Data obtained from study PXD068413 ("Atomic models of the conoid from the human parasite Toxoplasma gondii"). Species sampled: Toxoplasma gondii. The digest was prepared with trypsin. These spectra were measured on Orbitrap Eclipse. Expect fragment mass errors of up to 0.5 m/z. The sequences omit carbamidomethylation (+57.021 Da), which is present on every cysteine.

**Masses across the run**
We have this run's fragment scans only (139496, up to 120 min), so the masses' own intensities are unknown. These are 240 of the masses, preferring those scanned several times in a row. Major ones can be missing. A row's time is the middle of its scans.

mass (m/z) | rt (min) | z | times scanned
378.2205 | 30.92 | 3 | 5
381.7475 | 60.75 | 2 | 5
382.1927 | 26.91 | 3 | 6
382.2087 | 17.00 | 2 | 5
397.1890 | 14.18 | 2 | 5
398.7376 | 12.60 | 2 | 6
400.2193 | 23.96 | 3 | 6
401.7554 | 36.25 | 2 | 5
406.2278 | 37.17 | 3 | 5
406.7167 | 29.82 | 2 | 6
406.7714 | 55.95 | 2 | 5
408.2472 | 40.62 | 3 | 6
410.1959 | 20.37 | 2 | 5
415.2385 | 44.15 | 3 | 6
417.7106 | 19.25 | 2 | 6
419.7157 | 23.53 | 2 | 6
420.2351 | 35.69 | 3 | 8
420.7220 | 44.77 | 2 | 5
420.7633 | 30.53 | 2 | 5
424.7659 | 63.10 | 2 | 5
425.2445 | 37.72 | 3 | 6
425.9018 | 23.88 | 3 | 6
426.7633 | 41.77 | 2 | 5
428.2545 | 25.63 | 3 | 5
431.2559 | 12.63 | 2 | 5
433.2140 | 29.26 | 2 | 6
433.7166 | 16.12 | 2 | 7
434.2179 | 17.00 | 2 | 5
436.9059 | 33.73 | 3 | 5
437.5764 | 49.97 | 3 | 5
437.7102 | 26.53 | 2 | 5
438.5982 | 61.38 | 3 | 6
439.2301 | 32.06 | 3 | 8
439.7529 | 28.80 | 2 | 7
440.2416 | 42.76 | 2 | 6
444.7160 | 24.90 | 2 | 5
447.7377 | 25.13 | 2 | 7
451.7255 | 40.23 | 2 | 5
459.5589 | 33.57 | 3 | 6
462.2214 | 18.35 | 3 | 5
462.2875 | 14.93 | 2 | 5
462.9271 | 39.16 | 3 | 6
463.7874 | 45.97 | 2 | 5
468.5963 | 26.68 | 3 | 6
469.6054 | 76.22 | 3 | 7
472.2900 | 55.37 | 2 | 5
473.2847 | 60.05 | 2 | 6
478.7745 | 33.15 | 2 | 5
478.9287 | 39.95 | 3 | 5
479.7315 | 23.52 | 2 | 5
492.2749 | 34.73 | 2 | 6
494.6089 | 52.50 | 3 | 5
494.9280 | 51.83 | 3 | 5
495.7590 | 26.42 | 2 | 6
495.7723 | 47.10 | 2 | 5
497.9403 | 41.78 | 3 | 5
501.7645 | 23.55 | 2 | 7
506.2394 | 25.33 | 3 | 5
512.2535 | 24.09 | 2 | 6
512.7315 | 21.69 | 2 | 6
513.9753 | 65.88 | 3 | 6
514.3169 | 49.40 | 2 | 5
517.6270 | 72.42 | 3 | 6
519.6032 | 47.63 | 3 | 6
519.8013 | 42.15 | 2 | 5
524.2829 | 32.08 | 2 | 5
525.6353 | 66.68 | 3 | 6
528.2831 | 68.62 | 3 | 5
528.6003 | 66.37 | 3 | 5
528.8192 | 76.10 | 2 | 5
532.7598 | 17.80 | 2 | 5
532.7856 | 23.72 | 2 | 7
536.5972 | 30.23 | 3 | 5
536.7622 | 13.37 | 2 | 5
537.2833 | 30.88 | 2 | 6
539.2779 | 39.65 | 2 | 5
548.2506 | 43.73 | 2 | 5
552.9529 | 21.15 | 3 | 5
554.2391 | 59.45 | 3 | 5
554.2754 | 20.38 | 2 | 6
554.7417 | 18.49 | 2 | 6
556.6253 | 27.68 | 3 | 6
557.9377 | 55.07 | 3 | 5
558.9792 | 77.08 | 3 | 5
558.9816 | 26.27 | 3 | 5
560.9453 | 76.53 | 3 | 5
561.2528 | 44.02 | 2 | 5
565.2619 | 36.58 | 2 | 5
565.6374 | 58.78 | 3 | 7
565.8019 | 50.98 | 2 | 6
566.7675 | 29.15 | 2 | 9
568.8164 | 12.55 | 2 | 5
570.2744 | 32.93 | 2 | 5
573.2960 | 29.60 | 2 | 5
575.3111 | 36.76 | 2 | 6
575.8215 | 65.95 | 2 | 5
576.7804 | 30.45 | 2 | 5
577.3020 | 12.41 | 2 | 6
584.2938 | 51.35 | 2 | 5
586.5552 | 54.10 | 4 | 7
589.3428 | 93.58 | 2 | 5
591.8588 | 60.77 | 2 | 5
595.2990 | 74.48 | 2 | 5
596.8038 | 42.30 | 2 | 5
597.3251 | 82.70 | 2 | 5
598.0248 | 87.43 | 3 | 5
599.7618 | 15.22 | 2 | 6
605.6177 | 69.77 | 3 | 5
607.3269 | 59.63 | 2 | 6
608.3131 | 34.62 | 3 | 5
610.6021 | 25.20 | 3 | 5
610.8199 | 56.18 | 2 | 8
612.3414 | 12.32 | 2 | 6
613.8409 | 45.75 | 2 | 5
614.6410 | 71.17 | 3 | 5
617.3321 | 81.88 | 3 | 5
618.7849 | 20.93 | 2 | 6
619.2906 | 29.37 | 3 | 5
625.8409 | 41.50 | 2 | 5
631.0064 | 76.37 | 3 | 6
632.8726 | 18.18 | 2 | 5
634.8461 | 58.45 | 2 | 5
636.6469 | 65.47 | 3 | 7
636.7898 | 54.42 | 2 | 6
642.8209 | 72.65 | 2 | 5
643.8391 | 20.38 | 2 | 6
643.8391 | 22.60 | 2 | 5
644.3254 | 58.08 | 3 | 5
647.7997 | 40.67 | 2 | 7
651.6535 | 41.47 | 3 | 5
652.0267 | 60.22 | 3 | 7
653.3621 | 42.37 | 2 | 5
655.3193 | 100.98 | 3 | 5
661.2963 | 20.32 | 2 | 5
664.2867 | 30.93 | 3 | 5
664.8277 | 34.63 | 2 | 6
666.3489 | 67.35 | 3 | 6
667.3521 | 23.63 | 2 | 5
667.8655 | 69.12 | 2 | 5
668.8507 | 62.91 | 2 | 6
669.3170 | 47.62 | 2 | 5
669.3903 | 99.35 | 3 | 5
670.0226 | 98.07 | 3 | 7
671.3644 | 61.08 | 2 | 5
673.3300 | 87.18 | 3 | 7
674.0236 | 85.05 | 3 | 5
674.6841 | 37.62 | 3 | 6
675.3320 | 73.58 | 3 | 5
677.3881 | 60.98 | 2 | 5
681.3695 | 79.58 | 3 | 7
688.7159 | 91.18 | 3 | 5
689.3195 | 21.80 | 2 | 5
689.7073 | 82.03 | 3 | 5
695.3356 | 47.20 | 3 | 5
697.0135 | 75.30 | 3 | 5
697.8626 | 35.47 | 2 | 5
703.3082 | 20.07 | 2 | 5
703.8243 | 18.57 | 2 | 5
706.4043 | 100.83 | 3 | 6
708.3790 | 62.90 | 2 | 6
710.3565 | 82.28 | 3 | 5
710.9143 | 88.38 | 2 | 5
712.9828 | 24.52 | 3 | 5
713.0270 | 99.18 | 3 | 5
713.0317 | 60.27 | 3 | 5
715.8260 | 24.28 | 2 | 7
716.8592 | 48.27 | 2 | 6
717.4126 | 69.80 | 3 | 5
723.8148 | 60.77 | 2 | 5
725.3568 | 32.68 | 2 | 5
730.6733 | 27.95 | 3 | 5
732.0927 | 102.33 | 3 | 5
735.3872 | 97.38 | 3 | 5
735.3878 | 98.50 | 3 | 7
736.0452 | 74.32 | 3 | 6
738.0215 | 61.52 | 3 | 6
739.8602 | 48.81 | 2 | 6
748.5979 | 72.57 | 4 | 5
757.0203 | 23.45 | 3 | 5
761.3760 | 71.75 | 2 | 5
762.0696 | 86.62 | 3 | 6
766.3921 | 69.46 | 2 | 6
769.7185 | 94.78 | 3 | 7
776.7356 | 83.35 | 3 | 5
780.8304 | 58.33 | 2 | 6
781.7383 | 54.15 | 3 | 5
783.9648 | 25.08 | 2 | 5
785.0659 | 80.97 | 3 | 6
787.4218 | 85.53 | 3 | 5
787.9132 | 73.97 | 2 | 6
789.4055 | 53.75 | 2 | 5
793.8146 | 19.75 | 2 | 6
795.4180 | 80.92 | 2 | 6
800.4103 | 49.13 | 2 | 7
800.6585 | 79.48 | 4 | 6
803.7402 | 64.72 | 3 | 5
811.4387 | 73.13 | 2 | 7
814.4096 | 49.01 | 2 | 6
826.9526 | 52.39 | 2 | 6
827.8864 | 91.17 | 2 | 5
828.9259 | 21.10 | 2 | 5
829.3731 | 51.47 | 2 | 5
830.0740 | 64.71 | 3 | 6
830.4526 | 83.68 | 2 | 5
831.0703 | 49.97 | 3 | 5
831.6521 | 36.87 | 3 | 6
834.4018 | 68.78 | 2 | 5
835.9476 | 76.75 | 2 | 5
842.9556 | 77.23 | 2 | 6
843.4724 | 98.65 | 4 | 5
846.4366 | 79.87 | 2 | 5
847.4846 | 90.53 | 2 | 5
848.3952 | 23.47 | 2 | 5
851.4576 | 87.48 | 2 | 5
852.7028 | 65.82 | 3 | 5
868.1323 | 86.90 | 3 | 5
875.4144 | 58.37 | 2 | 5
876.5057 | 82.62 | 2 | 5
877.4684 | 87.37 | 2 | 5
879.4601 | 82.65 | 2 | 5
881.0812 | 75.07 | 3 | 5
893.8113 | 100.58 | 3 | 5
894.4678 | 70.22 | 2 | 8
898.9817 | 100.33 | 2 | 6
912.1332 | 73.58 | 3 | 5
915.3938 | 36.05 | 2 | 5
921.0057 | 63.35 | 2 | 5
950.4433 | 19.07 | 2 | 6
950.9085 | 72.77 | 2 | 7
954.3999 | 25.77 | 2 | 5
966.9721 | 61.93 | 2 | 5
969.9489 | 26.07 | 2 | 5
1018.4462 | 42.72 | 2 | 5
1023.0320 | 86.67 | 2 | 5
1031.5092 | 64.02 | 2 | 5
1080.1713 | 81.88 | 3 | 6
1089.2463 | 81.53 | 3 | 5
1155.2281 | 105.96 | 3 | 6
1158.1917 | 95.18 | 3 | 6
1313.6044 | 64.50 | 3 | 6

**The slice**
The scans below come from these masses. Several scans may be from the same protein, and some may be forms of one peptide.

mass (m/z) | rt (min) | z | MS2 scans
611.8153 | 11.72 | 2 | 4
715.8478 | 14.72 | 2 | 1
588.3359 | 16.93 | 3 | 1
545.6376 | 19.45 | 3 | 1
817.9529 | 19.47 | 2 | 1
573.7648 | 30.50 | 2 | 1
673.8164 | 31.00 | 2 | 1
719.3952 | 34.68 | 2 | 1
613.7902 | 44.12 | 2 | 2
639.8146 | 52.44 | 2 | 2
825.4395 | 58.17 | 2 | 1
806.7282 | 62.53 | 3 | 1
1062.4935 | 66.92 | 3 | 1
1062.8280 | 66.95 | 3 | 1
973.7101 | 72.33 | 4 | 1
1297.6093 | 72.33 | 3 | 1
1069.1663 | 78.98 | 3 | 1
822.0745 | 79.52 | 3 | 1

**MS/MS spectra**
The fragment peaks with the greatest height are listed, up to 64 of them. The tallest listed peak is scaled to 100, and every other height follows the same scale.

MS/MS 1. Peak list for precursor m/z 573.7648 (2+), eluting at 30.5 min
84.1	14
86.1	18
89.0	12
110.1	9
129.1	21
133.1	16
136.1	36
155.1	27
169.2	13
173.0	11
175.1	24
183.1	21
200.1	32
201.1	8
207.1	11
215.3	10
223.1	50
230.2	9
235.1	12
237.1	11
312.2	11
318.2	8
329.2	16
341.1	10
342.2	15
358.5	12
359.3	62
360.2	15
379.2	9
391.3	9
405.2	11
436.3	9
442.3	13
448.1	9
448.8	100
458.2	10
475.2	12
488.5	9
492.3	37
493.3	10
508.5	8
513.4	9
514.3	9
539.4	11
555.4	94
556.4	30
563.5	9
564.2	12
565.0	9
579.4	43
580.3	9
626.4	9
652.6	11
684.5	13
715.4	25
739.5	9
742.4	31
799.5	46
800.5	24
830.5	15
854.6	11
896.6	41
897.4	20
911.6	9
Peptide matches:
1. SYPGYSPYGR: almost certain
Protein: Zinc finger (CCCH type) motif-containing protein (TGME49_268570, S8GIG3)
Peak identities: 175.1 = y(1), 492.3 = y(4), 579.4 = y(5), 742.4 = y(6), 799.5 = y(7), 896.6 = y(8), 448.8 = y(8)^2, 405.2 = b(4), 223.1 = a(2), 136.1 = imm Y, 493.3 = y(4)+i, 580.3 = y(5)+i, 800.5 = y(7)+i

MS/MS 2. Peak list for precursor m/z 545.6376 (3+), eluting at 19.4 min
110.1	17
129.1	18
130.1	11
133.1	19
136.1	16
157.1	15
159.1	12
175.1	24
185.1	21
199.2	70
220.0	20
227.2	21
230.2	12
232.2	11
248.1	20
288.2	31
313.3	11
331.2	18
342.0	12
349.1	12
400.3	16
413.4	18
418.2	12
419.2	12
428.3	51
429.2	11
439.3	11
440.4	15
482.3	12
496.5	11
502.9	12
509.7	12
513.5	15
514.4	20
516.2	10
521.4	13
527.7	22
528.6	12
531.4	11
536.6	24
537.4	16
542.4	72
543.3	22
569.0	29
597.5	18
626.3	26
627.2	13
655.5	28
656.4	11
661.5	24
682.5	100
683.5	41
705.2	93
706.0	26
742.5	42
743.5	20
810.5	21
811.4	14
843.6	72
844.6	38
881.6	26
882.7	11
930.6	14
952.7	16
Peptide matches:
1. LLSAGGPSAAQPANRPK: almost certain
Protein: ferredoxin--NADP(+) reductase (TGME49_298990, A0A125YWS6)
Peak identities: 400.3 = y(3), 514.4 = y(4), 682.5 = y(6), 810.5 = y(7), 881.6 = y(8), 952.7 = y(9), 569.0 = y(11)^2, 597.5 = y(12)^2, 661.5 = y(14)^2, 705.2 = y(15)^2, 413.4 = b(10)^2, 199.2 = a(2), 811.4 = y(7)+i, 882.7 = y(8)+i

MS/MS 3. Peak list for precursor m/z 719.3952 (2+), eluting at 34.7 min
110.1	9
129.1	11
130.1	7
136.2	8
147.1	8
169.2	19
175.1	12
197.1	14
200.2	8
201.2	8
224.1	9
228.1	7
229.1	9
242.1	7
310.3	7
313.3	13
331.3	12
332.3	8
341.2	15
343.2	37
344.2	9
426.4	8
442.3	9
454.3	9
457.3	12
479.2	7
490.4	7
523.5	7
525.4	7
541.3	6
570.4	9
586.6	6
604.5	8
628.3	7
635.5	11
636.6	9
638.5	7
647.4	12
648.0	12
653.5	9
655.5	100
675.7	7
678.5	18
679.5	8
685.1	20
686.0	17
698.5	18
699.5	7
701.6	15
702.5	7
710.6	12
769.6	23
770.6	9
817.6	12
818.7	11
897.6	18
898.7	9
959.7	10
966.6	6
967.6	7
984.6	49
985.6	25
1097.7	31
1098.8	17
Peptide matches:
1. GSPVLSQAQQVPAR: almost certain
Protein: DNA topoisomerase domain-containing protein (TGME49_273930, A0A125YLD3)
Peak identities: 175.1 = y(1), 343.2 = y(3), 442.3 = y(4), 570.4 = y(5), 698.5 = y(6), 769.6 = y(7), 897.6 = y(8), 984.6 = y(9), 1097.7 = y(10), 647.4 = y(12)^2, 242.1 = b(3), 341.2 = b(4), 454.3 = b(5), 541.3 = b(6), 228.1 = y(2)-18, 966.6 = y(9)-18, 967.6 = y(9)-17, 638.5 = y(12)-18^2, 224.1 = b(3)-18, 523.5 = b(6)-18, 313.3 = a(4), 426.4 = a(5), 710.6 = parent-18^2, 699.5 = y(6)+i, 770.6 = y(7)+i, 898.7 = y(8)+i, 985.6 = y(9)+i, 1098.8 = y(10)+i

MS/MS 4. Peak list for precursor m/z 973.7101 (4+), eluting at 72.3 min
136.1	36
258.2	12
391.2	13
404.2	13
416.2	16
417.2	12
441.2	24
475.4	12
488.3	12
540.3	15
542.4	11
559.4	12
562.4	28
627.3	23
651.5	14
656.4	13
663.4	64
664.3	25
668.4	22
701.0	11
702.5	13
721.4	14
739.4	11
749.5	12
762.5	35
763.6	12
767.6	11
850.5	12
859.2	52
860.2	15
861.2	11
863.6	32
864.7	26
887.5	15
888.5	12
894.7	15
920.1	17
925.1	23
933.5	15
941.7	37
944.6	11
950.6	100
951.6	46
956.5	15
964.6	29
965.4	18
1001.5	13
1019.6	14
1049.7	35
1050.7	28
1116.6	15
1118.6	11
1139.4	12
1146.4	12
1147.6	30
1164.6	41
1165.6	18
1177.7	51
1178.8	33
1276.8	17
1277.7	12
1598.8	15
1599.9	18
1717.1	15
Peptide matches:
1. SAEQPNPYGGYPSSYPASYSAPSQQVQVSTVTSATGAR with an M+1 precursor: almost certain
Protein: Zinc finger (CCCH type) motif-containing protein (TGME49_268570, S8GIG3)
Peak identities: 404.2 = y(4), 475.4 = y(5), 562.4 = y(6), 663.4 = y(7), 762.5 = y(8), 863.6 = y(9), 950.6 = y(10), 1049.7 = y(11), 1177.7 = y(12), 1276.8 = y(13), 1717.1 = y(17), 859.2 = y(17)^2, 894.7 = y(18)^2, 1019.6 = y(20)^2, 416.2 = b(4), 627.3 = b(6), 887.5 = b(8), 944.6 = b(9), 1001.5 = b(10), 1164.6 = b(11), 1598.8 = b(15), 933.5 = y(10)-17, 1147.6 = y(23)^2 or b(11)-17, 136.1 = imm Y, 664.3 = y(7)+i, 763.6 = y(8)+i, 951.6 = y(10)+i, 1050.7 = y(11)+i, 1165.6 = b(11)+i, 1178.8 = y(12)+i, 1277.7 = y(13)+i, 1599.9 = b(15)+i

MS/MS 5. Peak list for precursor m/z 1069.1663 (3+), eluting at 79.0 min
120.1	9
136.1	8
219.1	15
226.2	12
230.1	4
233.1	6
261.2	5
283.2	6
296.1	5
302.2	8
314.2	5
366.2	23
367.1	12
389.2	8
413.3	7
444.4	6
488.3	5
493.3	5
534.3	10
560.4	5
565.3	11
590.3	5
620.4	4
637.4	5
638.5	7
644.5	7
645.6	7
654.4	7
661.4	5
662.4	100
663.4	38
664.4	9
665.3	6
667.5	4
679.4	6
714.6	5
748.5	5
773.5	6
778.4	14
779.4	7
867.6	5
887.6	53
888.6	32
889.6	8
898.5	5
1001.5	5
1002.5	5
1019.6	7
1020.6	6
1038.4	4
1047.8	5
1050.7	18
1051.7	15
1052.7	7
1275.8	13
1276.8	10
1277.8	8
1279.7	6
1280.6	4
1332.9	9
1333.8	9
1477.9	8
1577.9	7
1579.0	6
Peptide matches:
1. M[+15.9949]AFPSEVGPSPYYSVTGSGPQYPQPPTGYK: highly likely
Protein: Zinc finger (CCCH type) motif-containing protein (TGME49_268570, S8GIG3)
Peak identities: 565.3 = y(5), 662.4 = y(6), 887.6 = y(8), 444.4 = y(8)^2, 1050.7 = y(9), 1275.8 = y(11), 638.5 = y(11)^2, 1332.9 = y(12), 1577.9 = y(15), 219.1 = b(2), 366.2 = b(3), 679.4 = b(6), 778.4 = b(7), 1019.6 = b(10), 1279.7 = b(12), 644.5 = y(6)-18, 773.5 = y(7)-17, 661.4 = b(6)-18, 1001.5 = b(10)-18, 136.1 = imm Y, 663.4 = y(6)+i, 779.4 = b(7)+i, 888.6 = y(8)+i, 1020.6 = b(10)+i, 1051.7 = y(9)+i, 1276.8 = y(11)+i, 1280.6 = b(12)+i, 1333.8 = y(12)+i, 1579.0 = y(15)+i

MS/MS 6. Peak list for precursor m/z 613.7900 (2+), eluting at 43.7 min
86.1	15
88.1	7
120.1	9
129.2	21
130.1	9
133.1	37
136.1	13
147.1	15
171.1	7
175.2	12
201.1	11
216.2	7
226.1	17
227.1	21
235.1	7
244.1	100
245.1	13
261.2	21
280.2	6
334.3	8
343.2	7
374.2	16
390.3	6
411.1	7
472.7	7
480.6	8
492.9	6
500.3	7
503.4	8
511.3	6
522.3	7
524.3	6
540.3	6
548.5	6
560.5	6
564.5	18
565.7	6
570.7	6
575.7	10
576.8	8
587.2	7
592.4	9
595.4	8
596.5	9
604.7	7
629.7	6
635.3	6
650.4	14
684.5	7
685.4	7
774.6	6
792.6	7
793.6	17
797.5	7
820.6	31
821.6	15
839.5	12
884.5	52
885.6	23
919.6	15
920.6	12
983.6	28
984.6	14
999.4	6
Peptide matches:
1. DQVSM[+15.9949]FELNK: almost certain
Protein: DNA topoisomerase domain-containing protein (TGME49_273930, A0A125YLD3)
Peak identities: 147.1 = y(1), 261.2 = y(2), 374.2 = y(3), 503.4 = y(4), 650.4 = y(5), 797.5 = y(6), 884.5 = y(7), 983.6 = y(8), 244.1 = b(2), 343.2 = b(3), 129.2 = y(1)-18, 226.1 = b(2)-18, 227.1 = b(2)-17, 88.1 = a(1), 216.2 = a(2), 86.1 = imm L/I, 120.1 = imm F, 885.6 = y(7)+i, 984.6 = y(8)+i

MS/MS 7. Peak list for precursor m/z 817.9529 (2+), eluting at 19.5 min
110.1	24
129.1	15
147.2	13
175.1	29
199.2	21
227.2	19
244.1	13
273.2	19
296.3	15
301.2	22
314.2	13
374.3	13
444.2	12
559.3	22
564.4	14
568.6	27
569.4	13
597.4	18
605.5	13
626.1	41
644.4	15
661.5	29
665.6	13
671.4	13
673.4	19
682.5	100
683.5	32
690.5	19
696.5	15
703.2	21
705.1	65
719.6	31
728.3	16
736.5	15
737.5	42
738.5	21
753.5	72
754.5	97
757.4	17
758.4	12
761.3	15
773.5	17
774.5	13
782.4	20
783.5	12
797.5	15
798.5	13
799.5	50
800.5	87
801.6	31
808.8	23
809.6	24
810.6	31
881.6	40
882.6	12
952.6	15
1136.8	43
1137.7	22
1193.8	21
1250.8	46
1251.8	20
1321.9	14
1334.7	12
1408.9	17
The same neutral mass as scan 2, at another charge and at about the same time. Shared peaks include scan 2's y(6), y(7), y(8), y(9), y(12)^2, y(14)^2 and y(15)^2.
Peptide matches:
1. LLSAGGPSAAQPANRPK: almost certain
Protein: ferredoxin--NADP(+) reductase (TGME49_298990, A0A125YWS6)
Peak identities: 147.2 = y(1), 244.1 = y(2), 682.5 = y(6), 810.6 = y(7), 881.6 = y(8), 952.6 = y(9), 1136.8 = y(11), 1193.8 = y(12), 597.4 = y(12)^2, 1250.8 = y(13), 626.1 = y(13)^2, 1321.9 = y(14), 661.5 = y(14)^2, 1408.9 = y(15), 705.1 = y(15)^2, 314.2 = b(3), 754.5 = b(9), 129.1 = y(1)-18, 296.3 = b(3)-18, 736.5 = b(9)-18, 199.2 = a(2), 227.2 = b(2) or y(2)-17, 665.6 = y(6)-17 or b(8)-18, 882.6 = y(8)+i, 1137.7 = y(11)+i, 1251.8 = y(13)+i

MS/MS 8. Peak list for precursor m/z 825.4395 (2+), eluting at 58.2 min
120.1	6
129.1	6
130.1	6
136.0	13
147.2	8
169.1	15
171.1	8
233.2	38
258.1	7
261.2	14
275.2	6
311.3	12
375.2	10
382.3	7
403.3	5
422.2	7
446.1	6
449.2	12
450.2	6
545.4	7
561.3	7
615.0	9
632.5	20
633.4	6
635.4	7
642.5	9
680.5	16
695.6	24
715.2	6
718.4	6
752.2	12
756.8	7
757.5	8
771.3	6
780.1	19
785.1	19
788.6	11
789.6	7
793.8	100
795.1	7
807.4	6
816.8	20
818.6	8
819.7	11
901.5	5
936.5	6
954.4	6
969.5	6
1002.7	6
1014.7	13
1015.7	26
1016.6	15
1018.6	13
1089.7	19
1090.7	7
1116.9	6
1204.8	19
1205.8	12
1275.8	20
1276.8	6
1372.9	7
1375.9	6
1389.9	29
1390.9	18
Peptide matches:
1. M[+15.9949]INADSTLRPLFQK: almost certain
Protein: DNA topoisomerase domain-containing protein (TGME49_273930, A0A125YLD3)
Peak identities: 147.2 = y(1), 275.2 = y(2), 422.2 = y(3), 632.5 = y(5), 788.6 = y(6), 901.5 = y(7), 1002.7 = y(8), 1089.7 = y(9), 545.4 = y(9)^2, 1204.8 = y(10), 1275.8 = y(11), 1389.9 = y(12), 695.6 = y(12)^2, 752.2 = y(13)^2, 261.2 = b(2), 375.2 = b(3), 561.3 = b(5), 1018.6 = b(9), 615.0 = b(11)^2, 1375.9 = b(12), 129.1 = y(1)-18, 130.1 = y(1)-17, 1372.9 = y(12)-17, 233.2 = a(2), 816.8 = parent-18^2, 633.4 = y(5)+i, 1090.7 = y(9)+i, 1205.8 = y(10)+i, 1276.8 = y(11)+i, 1390.9 = y(12)+i

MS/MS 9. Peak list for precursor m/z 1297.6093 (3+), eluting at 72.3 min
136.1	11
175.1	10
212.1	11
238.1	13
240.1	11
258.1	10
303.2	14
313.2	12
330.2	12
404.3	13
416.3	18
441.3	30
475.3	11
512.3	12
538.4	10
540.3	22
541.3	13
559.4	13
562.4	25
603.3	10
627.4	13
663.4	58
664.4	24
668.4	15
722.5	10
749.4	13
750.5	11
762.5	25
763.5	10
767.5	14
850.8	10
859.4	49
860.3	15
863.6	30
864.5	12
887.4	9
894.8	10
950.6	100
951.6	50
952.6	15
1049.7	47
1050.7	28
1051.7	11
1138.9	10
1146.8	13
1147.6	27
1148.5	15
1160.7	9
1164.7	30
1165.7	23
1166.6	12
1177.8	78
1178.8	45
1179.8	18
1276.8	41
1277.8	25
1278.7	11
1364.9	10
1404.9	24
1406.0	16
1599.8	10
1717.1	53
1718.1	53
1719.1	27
Peptide matches:
1. SAEQPNPYGGYPSSYPASYSAPSQQVQVSTVTSATGAR: almost certain
Protein: Zinc finger (CCCH type) motif-containing protein (TGME49_268570, S8GIG3)
Peak identities: 175.1 = y(1), 303.2 = y(3), 404.3 = y(4), 475.3 = y(5), 562.4 = y(6), 663.4 = y(7), 762.5 = y(8), 863.6 = y(9), 950.6 = y(10), 1049.7 = y(11), 1177.8 = y(12), 1276.8 = y(13), 1404.9 = y(14), 1717.1 = y(17), 859.4 = y(17)^2, 894.8 = y(18)^2, 416.3 = b(4), 627.4 = b(6), 887.4 = b(8), 1164.7 = b(11), 1160.7 = y(12)-17, 1147.6 = b(11)-17 or y(23)^2, 136.1 = imm Y, 664.4 = y(7)+i, 763.5 = y(8)+i, 864.5 = y(9)+i, 951.6 = y(10)+i, 1050.7 = y(11)+i, 1165.7 = b(11)+i, 1178.8 = y(12)+i, 1277.8 = y(13)+i, 1406.0 = y(14)+i, 1718.1 = y(17)+i

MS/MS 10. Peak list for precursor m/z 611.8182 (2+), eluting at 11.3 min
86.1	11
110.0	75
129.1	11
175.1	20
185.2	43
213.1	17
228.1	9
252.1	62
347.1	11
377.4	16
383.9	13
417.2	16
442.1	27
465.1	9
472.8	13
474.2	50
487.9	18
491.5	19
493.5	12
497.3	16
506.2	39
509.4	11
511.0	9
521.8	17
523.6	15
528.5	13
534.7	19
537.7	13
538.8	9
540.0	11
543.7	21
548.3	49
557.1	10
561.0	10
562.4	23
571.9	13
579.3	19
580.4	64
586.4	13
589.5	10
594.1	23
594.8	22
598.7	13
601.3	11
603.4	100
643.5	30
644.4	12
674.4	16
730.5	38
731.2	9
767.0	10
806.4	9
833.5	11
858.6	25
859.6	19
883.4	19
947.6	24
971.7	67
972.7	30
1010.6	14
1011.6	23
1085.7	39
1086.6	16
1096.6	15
Peptide matches:
1. HNLQSPENKR: almost certain
Protein: DNA topoisomerase domain-containing protein (TGME49_273930, A0A125YLD3)
Peak identities: 175.1 = y(1), 417.2 = y(3), 643.5 = y(5), 730.5 = y(6), 858.6 = y(7), 971.7 = y(8), 1085.7 = y(9), 543.7 = y(9)^2, 252.1 = b(2), 493.5 = b(4), 580.4 = b(5), 806.4 = b(7), 347.1 = b(3)-18, 562.4 = b(5)-18, 86.1 = imm L/I, 644.4 = y(5)+i, 972.7 = y(8)+i, 1086.6 = y(9)+i

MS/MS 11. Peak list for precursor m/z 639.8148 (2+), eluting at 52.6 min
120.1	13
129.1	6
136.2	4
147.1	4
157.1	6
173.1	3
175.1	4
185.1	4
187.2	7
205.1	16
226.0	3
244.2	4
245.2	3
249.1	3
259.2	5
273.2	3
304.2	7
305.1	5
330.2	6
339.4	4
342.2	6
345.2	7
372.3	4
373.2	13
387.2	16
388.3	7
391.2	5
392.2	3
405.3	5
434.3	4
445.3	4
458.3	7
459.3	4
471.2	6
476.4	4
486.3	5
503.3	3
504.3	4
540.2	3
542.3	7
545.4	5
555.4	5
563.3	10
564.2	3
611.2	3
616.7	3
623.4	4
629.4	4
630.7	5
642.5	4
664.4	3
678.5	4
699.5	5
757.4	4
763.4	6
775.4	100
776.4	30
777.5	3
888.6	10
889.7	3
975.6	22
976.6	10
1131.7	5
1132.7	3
Peptide matches:
1. FGVSIPDEEASK: almost certain
Protein: Acyl carrier protein (ACP, A0A125YUR0)
Peak identities: 147.1 = y(1), 434.3 = y(4), 563.3 = y(5), 678.5 = y(6), 775.4 = y(7), 888.6 = y(8), 975.6 = y(9), 1131.7 = y(11), 205.1 = b(2), 304.2 = b(3), 391.2 = b(4), 504.3 = b(5), 129.1 = y(1)-18, 545.4 = y(5)-18, 757.4 = y(7)-18, 187.2 = b(2)-18, 373.2 = b(4)-18, 486.3 = b(5)-18, 476.4 = a(5), 564.2 = y(5)+i, 776.4 = y(7)+i, 889.7 = y(8)+i, 976.6 = y(9)+i, 1132.7 = y(11)+i

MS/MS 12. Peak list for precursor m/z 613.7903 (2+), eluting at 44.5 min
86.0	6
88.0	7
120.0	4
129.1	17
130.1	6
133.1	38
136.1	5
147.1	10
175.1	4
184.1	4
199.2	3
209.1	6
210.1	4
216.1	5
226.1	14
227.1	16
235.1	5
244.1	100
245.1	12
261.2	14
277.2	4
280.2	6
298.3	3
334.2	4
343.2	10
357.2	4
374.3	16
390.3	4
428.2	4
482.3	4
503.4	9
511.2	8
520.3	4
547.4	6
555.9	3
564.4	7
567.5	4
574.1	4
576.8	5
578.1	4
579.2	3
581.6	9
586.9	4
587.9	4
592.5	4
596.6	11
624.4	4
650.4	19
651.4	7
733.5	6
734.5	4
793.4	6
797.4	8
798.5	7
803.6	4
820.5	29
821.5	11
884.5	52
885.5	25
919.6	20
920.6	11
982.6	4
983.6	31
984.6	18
The same precursor as scan 6. Shared peaks include that scan's y(1), y(2), y(3), y(4), y(5), y(6), y(7) and y(8).
Peptide matches:
1. DQVSM[+15.9949]FELNK: almost certain
Protein: DNA topoisomerase domain-containing protein (TGME49_273930, A0A125YLD3)
Peak identities: 147.1 = y(1), 261.2 = y(2), 374.3 = y(3), 503.4 = y(4), 650.4 = y(5), 797.4 = y(6), 884.5 = y(7), 983.6 = y(8), 244.1 = b(2), 343.2 = b(3), 129.1 = y(1)-18, 357.2 = y(3)-17, 226.1 = b(2)-18, 227.1 = b(2)-17, 216.1 = a(2), 651.4 = y(5)+i, 885.5 = y(7)+i, 984.6 = y(8)+i

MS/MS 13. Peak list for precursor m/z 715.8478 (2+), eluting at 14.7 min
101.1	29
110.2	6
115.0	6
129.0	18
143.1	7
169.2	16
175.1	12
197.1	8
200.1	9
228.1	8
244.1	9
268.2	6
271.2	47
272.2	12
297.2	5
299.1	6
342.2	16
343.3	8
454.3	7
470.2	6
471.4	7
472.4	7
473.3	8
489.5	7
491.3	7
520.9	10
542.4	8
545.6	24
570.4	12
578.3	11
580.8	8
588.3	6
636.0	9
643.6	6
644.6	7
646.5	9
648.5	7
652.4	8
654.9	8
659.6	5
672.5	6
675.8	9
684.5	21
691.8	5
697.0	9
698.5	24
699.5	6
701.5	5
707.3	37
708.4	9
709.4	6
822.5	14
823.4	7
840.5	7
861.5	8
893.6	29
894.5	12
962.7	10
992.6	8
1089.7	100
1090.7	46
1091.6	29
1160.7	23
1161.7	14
Peptide matches:
1. AAQAPVADESTSQR: almost certain
Protein: ferredoxin--NADP(+) reductase (TGME49_298990, A0A125YWS6)
Peak identities: 175.1 = y(1), 491.3 = y(4), 578.3 = y(5), 822.5 = y(7), 893.6 = y(8), 992.6 = y(9), 1089.7 = y(10), 545.6 = y(10)^2, 1160.7 = y(11), 580.8 = y(11)^2, 143.1 = b(2), 271.2 = b(3), 342.2 = b(4), 473.3 = y(4)-18, 636.0 = y(12)-18^2, 115.0 = a(2), 823.4 = y(7)+i, 894.5 = y(8)+i, 1090.7 = y(10)+i, 1161.7 = y(11)+i

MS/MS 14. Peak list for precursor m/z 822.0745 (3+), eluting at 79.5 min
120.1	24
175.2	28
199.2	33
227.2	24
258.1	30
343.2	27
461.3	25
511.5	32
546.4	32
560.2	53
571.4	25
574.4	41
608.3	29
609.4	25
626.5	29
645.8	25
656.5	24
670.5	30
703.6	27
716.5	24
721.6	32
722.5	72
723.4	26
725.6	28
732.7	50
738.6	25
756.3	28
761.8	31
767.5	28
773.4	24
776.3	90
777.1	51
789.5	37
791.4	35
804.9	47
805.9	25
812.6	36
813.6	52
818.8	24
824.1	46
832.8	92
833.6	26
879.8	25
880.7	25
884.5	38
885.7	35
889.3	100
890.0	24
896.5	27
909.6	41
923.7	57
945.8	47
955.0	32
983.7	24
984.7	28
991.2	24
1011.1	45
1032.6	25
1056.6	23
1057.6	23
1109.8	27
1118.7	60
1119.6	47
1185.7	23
Peptide matches:
1. ACDNLLLLSSSGNPHYLSAGAFR with an M+1 precursor: highly likely
Peak identities: 175.2 = y(1), 721.6 = y(7), 884.5 = y(8), 511.5 = y(9)^2, 1118.7 = y(10), 560.2 = y(10)^2, 645.8 = y(12)^2, 732.7 = y(14)^2, 776.3 = y(15)^2, 832.8 = y(16)^2, 889.3 = y(17)^2, 945.8 = y(18)^2, 461.3 = b(4), 574.4 = b(5), 703.6 = y(7)-18, 983.7 = b(9)-17, 120.1 = imm F, 1119.6 = y(10)+i

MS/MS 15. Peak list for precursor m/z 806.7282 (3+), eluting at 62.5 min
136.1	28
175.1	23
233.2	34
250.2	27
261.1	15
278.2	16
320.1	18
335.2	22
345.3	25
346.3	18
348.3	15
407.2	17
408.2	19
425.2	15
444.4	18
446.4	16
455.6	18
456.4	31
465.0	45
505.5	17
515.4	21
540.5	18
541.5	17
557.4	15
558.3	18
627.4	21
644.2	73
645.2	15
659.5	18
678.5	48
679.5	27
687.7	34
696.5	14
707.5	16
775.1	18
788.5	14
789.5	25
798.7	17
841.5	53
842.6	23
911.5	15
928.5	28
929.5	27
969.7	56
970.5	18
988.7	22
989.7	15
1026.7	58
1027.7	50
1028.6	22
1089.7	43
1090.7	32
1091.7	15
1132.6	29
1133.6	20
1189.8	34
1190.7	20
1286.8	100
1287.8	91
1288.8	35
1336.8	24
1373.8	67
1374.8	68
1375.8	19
Peptide matches:
1. QAATANSSQSVSPYGQYYAVAVR: almost certain
Protein: Zinc finger (CCCH type) motif-containing protein (TGME49_268570, S8GIG3)
Peak identities: 175.1 = y(1), 345.3 = y(3), 444.4 = y(4), 515.4 = y(5), 678.5 = y(6), 841.5 = y(7), 969.7 = y(8), 1026.7 = y(9), 1189.8 = y(10), 1286.8 = y(11), 644.2 = y(11)^2, 1373.8 = y(12), 687.7 = y(12)^2, 988.7 = y(18)^2, 557.4 = b(6), 1132.6 = b(12), 789.5 = b(16)^2, 627.4 = b(7)-17, 928.5 = b(10)-18, 136.1 = imm Y, 679.5 = y(6)+i, 842.6 = y(7)+i, 970.5 = y(8)+i, 1133.6 = b(12)+i, 1190.7 = y(10)+i, 1287.8 = y(11)+i

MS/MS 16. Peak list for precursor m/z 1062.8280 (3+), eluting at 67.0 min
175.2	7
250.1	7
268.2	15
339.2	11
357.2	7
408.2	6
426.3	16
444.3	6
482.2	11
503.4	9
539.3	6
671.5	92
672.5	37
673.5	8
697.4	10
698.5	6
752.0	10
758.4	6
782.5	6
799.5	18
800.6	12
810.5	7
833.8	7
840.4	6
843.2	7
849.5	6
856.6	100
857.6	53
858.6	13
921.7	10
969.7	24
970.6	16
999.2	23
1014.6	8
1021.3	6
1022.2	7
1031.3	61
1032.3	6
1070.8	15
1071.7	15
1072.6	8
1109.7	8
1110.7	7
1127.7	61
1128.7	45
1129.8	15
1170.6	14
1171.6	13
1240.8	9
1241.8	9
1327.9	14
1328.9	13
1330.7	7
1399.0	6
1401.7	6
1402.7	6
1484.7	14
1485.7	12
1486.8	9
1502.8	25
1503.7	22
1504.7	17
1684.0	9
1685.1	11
Peptide matches:
1. YGTCPNM[+15.9949]SSGVCATPSTASLGTLGQPAGTVAR with an M+1 precursor: almost certain
Protein: Acyl carrier protein (ACP, A0A125YUR0)
Peak identities: 175.2 = y(1), 503.4 = y(5), 671.5 = y(7), 799.5 = y(8), 856.6 = y(9), 969.7 = y(10), 1070.8 = y(11), 1127.7 = y(12), 1240.8 = y(13), 1327.9 = y(14), 1399.0 = y(15), 1684.0 = y(18), 482.2 = b(4), 840.4 = b(7), 1014.6 = b(9), 1170.6 = b(11), 1330.7 = b(12), 1401.7 = b(13), 752.0 = b(14)^2, 782.5 = y(8)-17, 1484.7 = b(14)-18, 1021.3 = b(20)-18^2, 1502.8 = b(14) or y(31)-18^2, 672.5 = y(7)+i, 857.6 = y(9)+i, 970.6 = y(10)+i, 1128.7 = y(12)+i, 1328.9 = y(14)+i, 1685.1 = y(18)+i

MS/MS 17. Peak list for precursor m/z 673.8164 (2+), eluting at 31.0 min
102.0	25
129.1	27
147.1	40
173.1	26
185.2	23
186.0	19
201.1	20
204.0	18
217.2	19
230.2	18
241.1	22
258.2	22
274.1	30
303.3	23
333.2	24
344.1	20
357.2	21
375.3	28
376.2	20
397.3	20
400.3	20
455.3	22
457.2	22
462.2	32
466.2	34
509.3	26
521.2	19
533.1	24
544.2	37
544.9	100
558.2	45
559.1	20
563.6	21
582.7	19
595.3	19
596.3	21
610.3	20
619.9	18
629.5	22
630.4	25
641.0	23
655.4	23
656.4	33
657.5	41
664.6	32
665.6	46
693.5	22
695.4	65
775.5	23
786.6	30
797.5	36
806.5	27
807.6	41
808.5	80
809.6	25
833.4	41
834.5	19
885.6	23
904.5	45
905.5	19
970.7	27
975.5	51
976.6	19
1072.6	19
Peptide matches:
1. CGDEVEVTGPVGK: almost certain
Protein: ferredoxin--NADP(+) reductase (TGME49_298990, A0A125YWS6)
Peak identities: 147.1 = y(1), 204.0 = y(2), 303.3 = y(3), 400.3 = y(4), 457.2 = y(5), 558.2 = y(6), 657.5 = y(7), 786.6 = y(8), 885.6 = y(9), 333.2 = b(3), 462.2 = b(4), 129.1 = y(1)-18, 664.6 = parent-18^2, 559.1 = y(6)+i

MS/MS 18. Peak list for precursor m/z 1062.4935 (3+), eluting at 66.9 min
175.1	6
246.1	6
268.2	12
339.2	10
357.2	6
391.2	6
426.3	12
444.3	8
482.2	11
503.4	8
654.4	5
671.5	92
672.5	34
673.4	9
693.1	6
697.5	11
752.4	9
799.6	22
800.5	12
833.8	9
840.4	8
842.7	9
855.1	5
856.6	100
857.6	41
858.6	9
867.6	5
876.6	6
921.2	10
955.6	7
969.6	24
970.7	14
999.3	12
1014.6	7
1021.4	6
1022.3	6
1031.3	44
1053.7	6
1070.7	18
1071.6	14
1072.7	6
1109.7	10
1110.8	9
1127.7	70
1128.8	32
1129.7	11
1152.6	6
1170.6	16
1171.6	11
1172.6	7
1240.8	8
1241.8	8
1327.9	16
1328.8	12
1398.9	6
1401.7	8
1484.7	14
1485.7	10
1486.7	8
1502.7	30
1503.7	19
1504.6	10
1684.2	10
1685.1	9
Peptide matches:
1. YGTCPNM[+15.9949]SSGVCATPSTASLGTLGQPAGTVAR: almost certain
Protein: Acyl carrier protein (ACP, A0A125YUR0)
Peak identities: 175.1 = y(1), 246.1 = y(2), 503.4 = y(5), 671.5 = y(7), 799.6 = y(8), 856.6 = y(9), 969.6 = y(10), 1070.7 = y(11), 1127.7 = y(12), 1240.8 = y(13), 1327.9 = y(14), 1398.9 = y(15), 1684.2 = y(18), 842.7 = y(18)^2, 482.2 = b(4), 840.4 = b(7), 1014.6 = b(9), 1170.6 = b(11), 1401.7 = b(13), 1502.7 = b(14), 654.4 = y(7)-17, 1053.7 = y(11)-17, 1109.7 = y(12)-18, 833.8 = y(18)-18^2, 1152.6 = b(11)-18, 1484.7 = b(14)-18, 921.2 = b(18)-18^2, 672.5 = y(7)+i, 800.5 = y(8)+i, 857.6 = y(9)+i, 970.7 = y(10)+i, 1110.8 = y(12)-18+i, 1128.8 = y(12)+i, 1171.6 = b(11)+i, 1241.8 = y(13)+i, 1328.8 = y(14)+i, 1503.7 = b(14)+i, 1685.1 = y(18)+i

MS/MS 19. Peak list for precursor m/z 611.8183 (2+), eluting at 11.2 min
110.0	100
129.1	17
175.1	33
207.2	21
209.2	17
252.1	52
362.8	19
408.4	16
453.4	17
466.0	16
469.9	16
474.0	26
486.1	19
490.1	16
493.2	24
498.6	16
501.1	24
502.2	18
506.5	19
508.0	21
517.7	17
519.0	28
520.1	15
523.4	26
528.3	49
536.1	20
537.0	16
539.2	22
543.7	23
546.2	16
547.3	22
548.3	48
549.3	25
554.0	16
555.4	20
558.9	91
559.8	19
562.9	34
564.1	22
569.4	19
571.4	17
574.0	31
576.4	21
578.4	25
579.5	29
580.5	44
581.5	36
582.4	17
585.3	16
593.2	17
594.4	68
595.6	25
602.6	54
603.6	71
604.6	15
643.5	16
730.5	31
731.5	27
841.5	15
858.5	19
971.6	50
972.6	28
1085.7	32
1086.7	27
Same precursor as scan 10 and at about the same time. The peaks in common include that scan's b(4), b(5), y(1), y(5), y(6), y(7), y(8) and y(9).
Peptide matches:
1. HNLQSPENKR: almost certain
Protein: DNA topoisomerase domain-containing protein (TGME49_273930, A0A125YLD3)
Peak identities: 175.1 = y(1), 546.2 = y(4), 643.5 = y(5), 730.5 = y(6), 858.5 = y(7), 971.6 = y(8), 1085.7 = y(9), 252.1 = b(2), 493.2 = b(4), 580.5 = b(5), 841.5 = y(7)-17, 602.6 = parent-18^2, 972.6 = y(8)+i, 1086.7 = y(9)+i

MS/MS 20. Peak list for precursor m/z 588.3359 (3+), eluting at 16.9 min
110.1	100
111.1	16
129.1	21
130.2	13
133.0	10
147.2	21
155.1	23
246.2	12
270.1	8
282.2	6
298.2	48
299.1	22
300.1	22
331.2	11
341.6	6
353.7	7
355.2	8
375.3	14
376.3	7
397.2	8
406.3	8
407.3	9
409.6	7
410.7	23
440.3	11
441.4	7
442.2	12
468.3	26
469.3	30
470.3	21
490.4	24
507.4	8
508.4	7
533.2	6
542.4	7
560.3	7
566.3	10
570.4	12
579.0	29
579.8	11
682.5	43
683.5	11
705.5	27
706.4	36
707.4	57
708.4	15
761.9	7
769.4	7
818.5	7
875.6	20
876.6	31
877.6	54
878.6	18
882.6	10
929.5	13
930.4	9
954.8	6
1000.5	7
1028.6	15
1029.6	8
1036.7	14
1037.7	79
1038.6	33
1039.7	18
Compared with scan 7, this peptide measures about 128.09 Da heavier. Shared peaks include that scan's y(1) and y(6). Moved by the same mass: scan 7's b(9) to 882.6 (b(10) here).
Peptide matches:
1. KLLSAGGPSAAQPANRPK: almost certain
Protein: ferredoxin--NADP(+) reductase (TGME49_298990, A0A125YWS6)
Peak identities: 147.2 = y(1), 682.5 = y(6), 761.9 = y(16)^2, 355.2 = b(3), 570.4 = b(6), 406.3 = b(9)^2, 882.6 = b(10), 129.1 = y(1)-18, 706.4 = b(8)-18, 707.4 = b(8)-17, 542.4 = a(6), 442.2 = b(4) or b(10)^2, 683.5 = y(6)+i, 708.4 = b(8)-17+i

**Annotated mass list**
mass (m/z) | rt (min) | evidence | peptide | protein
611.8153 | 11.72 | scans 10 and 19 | HNLQSPENKR | DNA topoisomerase domain-containing protein (A0A125YLD3)
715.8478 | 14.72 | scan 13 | AAQAPVADESTSQR | ferredoxin--NADP(+) reductase (A0A125YWS6)
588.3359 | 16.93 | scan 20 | KLLSAGGPSAAQPANRPK | ferredoxin--NADP(+) reductase (A0A125YWS6)
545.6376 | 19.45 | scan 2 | LLSAGGPSAAQPANRPK | ferredoxin--NADP(+) reductase (A0A125YWS6)
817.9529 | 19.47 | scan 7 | LLSAGGPSAAQPANRPK | ferredoxin--NADP(+) reductase (A0A125YWS6)
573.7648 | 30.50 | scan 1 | SYPGYSPYGR | Zinc finger (CCCH type) motif-containing protein (S8GIG3)
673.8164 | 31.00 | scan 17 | CGDEVEVTGPVGK | ferredoxin--NADP(+) reductase (A0A125YWS6)
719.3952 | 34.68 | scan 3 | GSPVLSQAQQVPAR | DNA topoisomerase domain-containing protein (A0A125YLD3)
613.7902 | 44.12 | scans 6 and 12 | DQVSM[+15.9949]FELNK | DNA topoisomerase domain-containing protein (A0A125YLD3)
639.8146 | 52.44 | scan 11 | FGVSIPDEEASK | ACP
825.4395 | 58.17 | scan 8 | M[+15.9949]INADSTLRPLFQK | DNA topoisomerase domain-containing protein (A0A125YLD3)
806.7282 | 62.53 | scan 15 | QAATANSSQSVSPYGQYYAVAVR | Zinc finger (CCCH type) motif-containing protein (S8GIG3)
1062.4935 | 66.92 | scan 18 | YGTCPNM[+15.9949]SSGVCATPSTASLGTLGQPAGTVAR | ACP
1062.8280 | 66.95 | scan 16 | YGTCPNM[+15.9949]SSGVCATPSTASLGTLGQPAGTVAR with an M+1 precursor | ACP
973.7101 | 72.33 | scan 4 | SAEQPNPYGGYPSSYPASYSAPSQQVQVSTVTSATGAR with an M+1 precursor | Zinc finger (CCCH type) motif-containing protein (S8GIG3)
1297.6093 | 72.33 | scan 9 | SAEQPNPYGGYPSSYPASYSAPSQQVQVSTVTSATGAR | Zinc finger (CCCH type) motif-containing protein (S8GIG3)
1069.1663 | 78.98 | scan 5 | M[+15.9949]AFPSEVGPSPYYSVTGSGPQYPQPPTGYK | Zinc finger (CCCH type) motif-containing protein (S8GIG3)
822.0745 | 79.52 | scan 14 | ACDNLLLLSSSGNPHYLSAGAFR with an M+1 precursor | -

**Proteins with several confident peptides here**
- Scans 1, 4, 5, 9 and 15: 4 peptides of Zinc finger (CCCH type) motif-containing protein (TGME49_268570, S8GIG3). These scans cover residues 106-135, 176-198, 225-262 and 348-357 of its 449 residues.
- Scans 2, 7, 13, 17 and 20: 4 peptides of ferredoxin--NADP(+) reductase (TGME49_298990, A0A125YWS6). These scans cover residues 225-238, 316-328 and 362-379 of its 497 residues.
- Scans 3, 6, 8, 10, 12 and 19: 4 peptides of DNA topoisomerase domain-containing protein (TGME49_273930, A0A125YLD3). These scans cover residues 42-55 and 206-239 of its 254 residues.
- Scans 11, 16 and 18: 2 peptides of Acyl carrier protein (ACP, A0A125YUR0). These scans cover residues 42-73 and 153-164 of its 183 residues.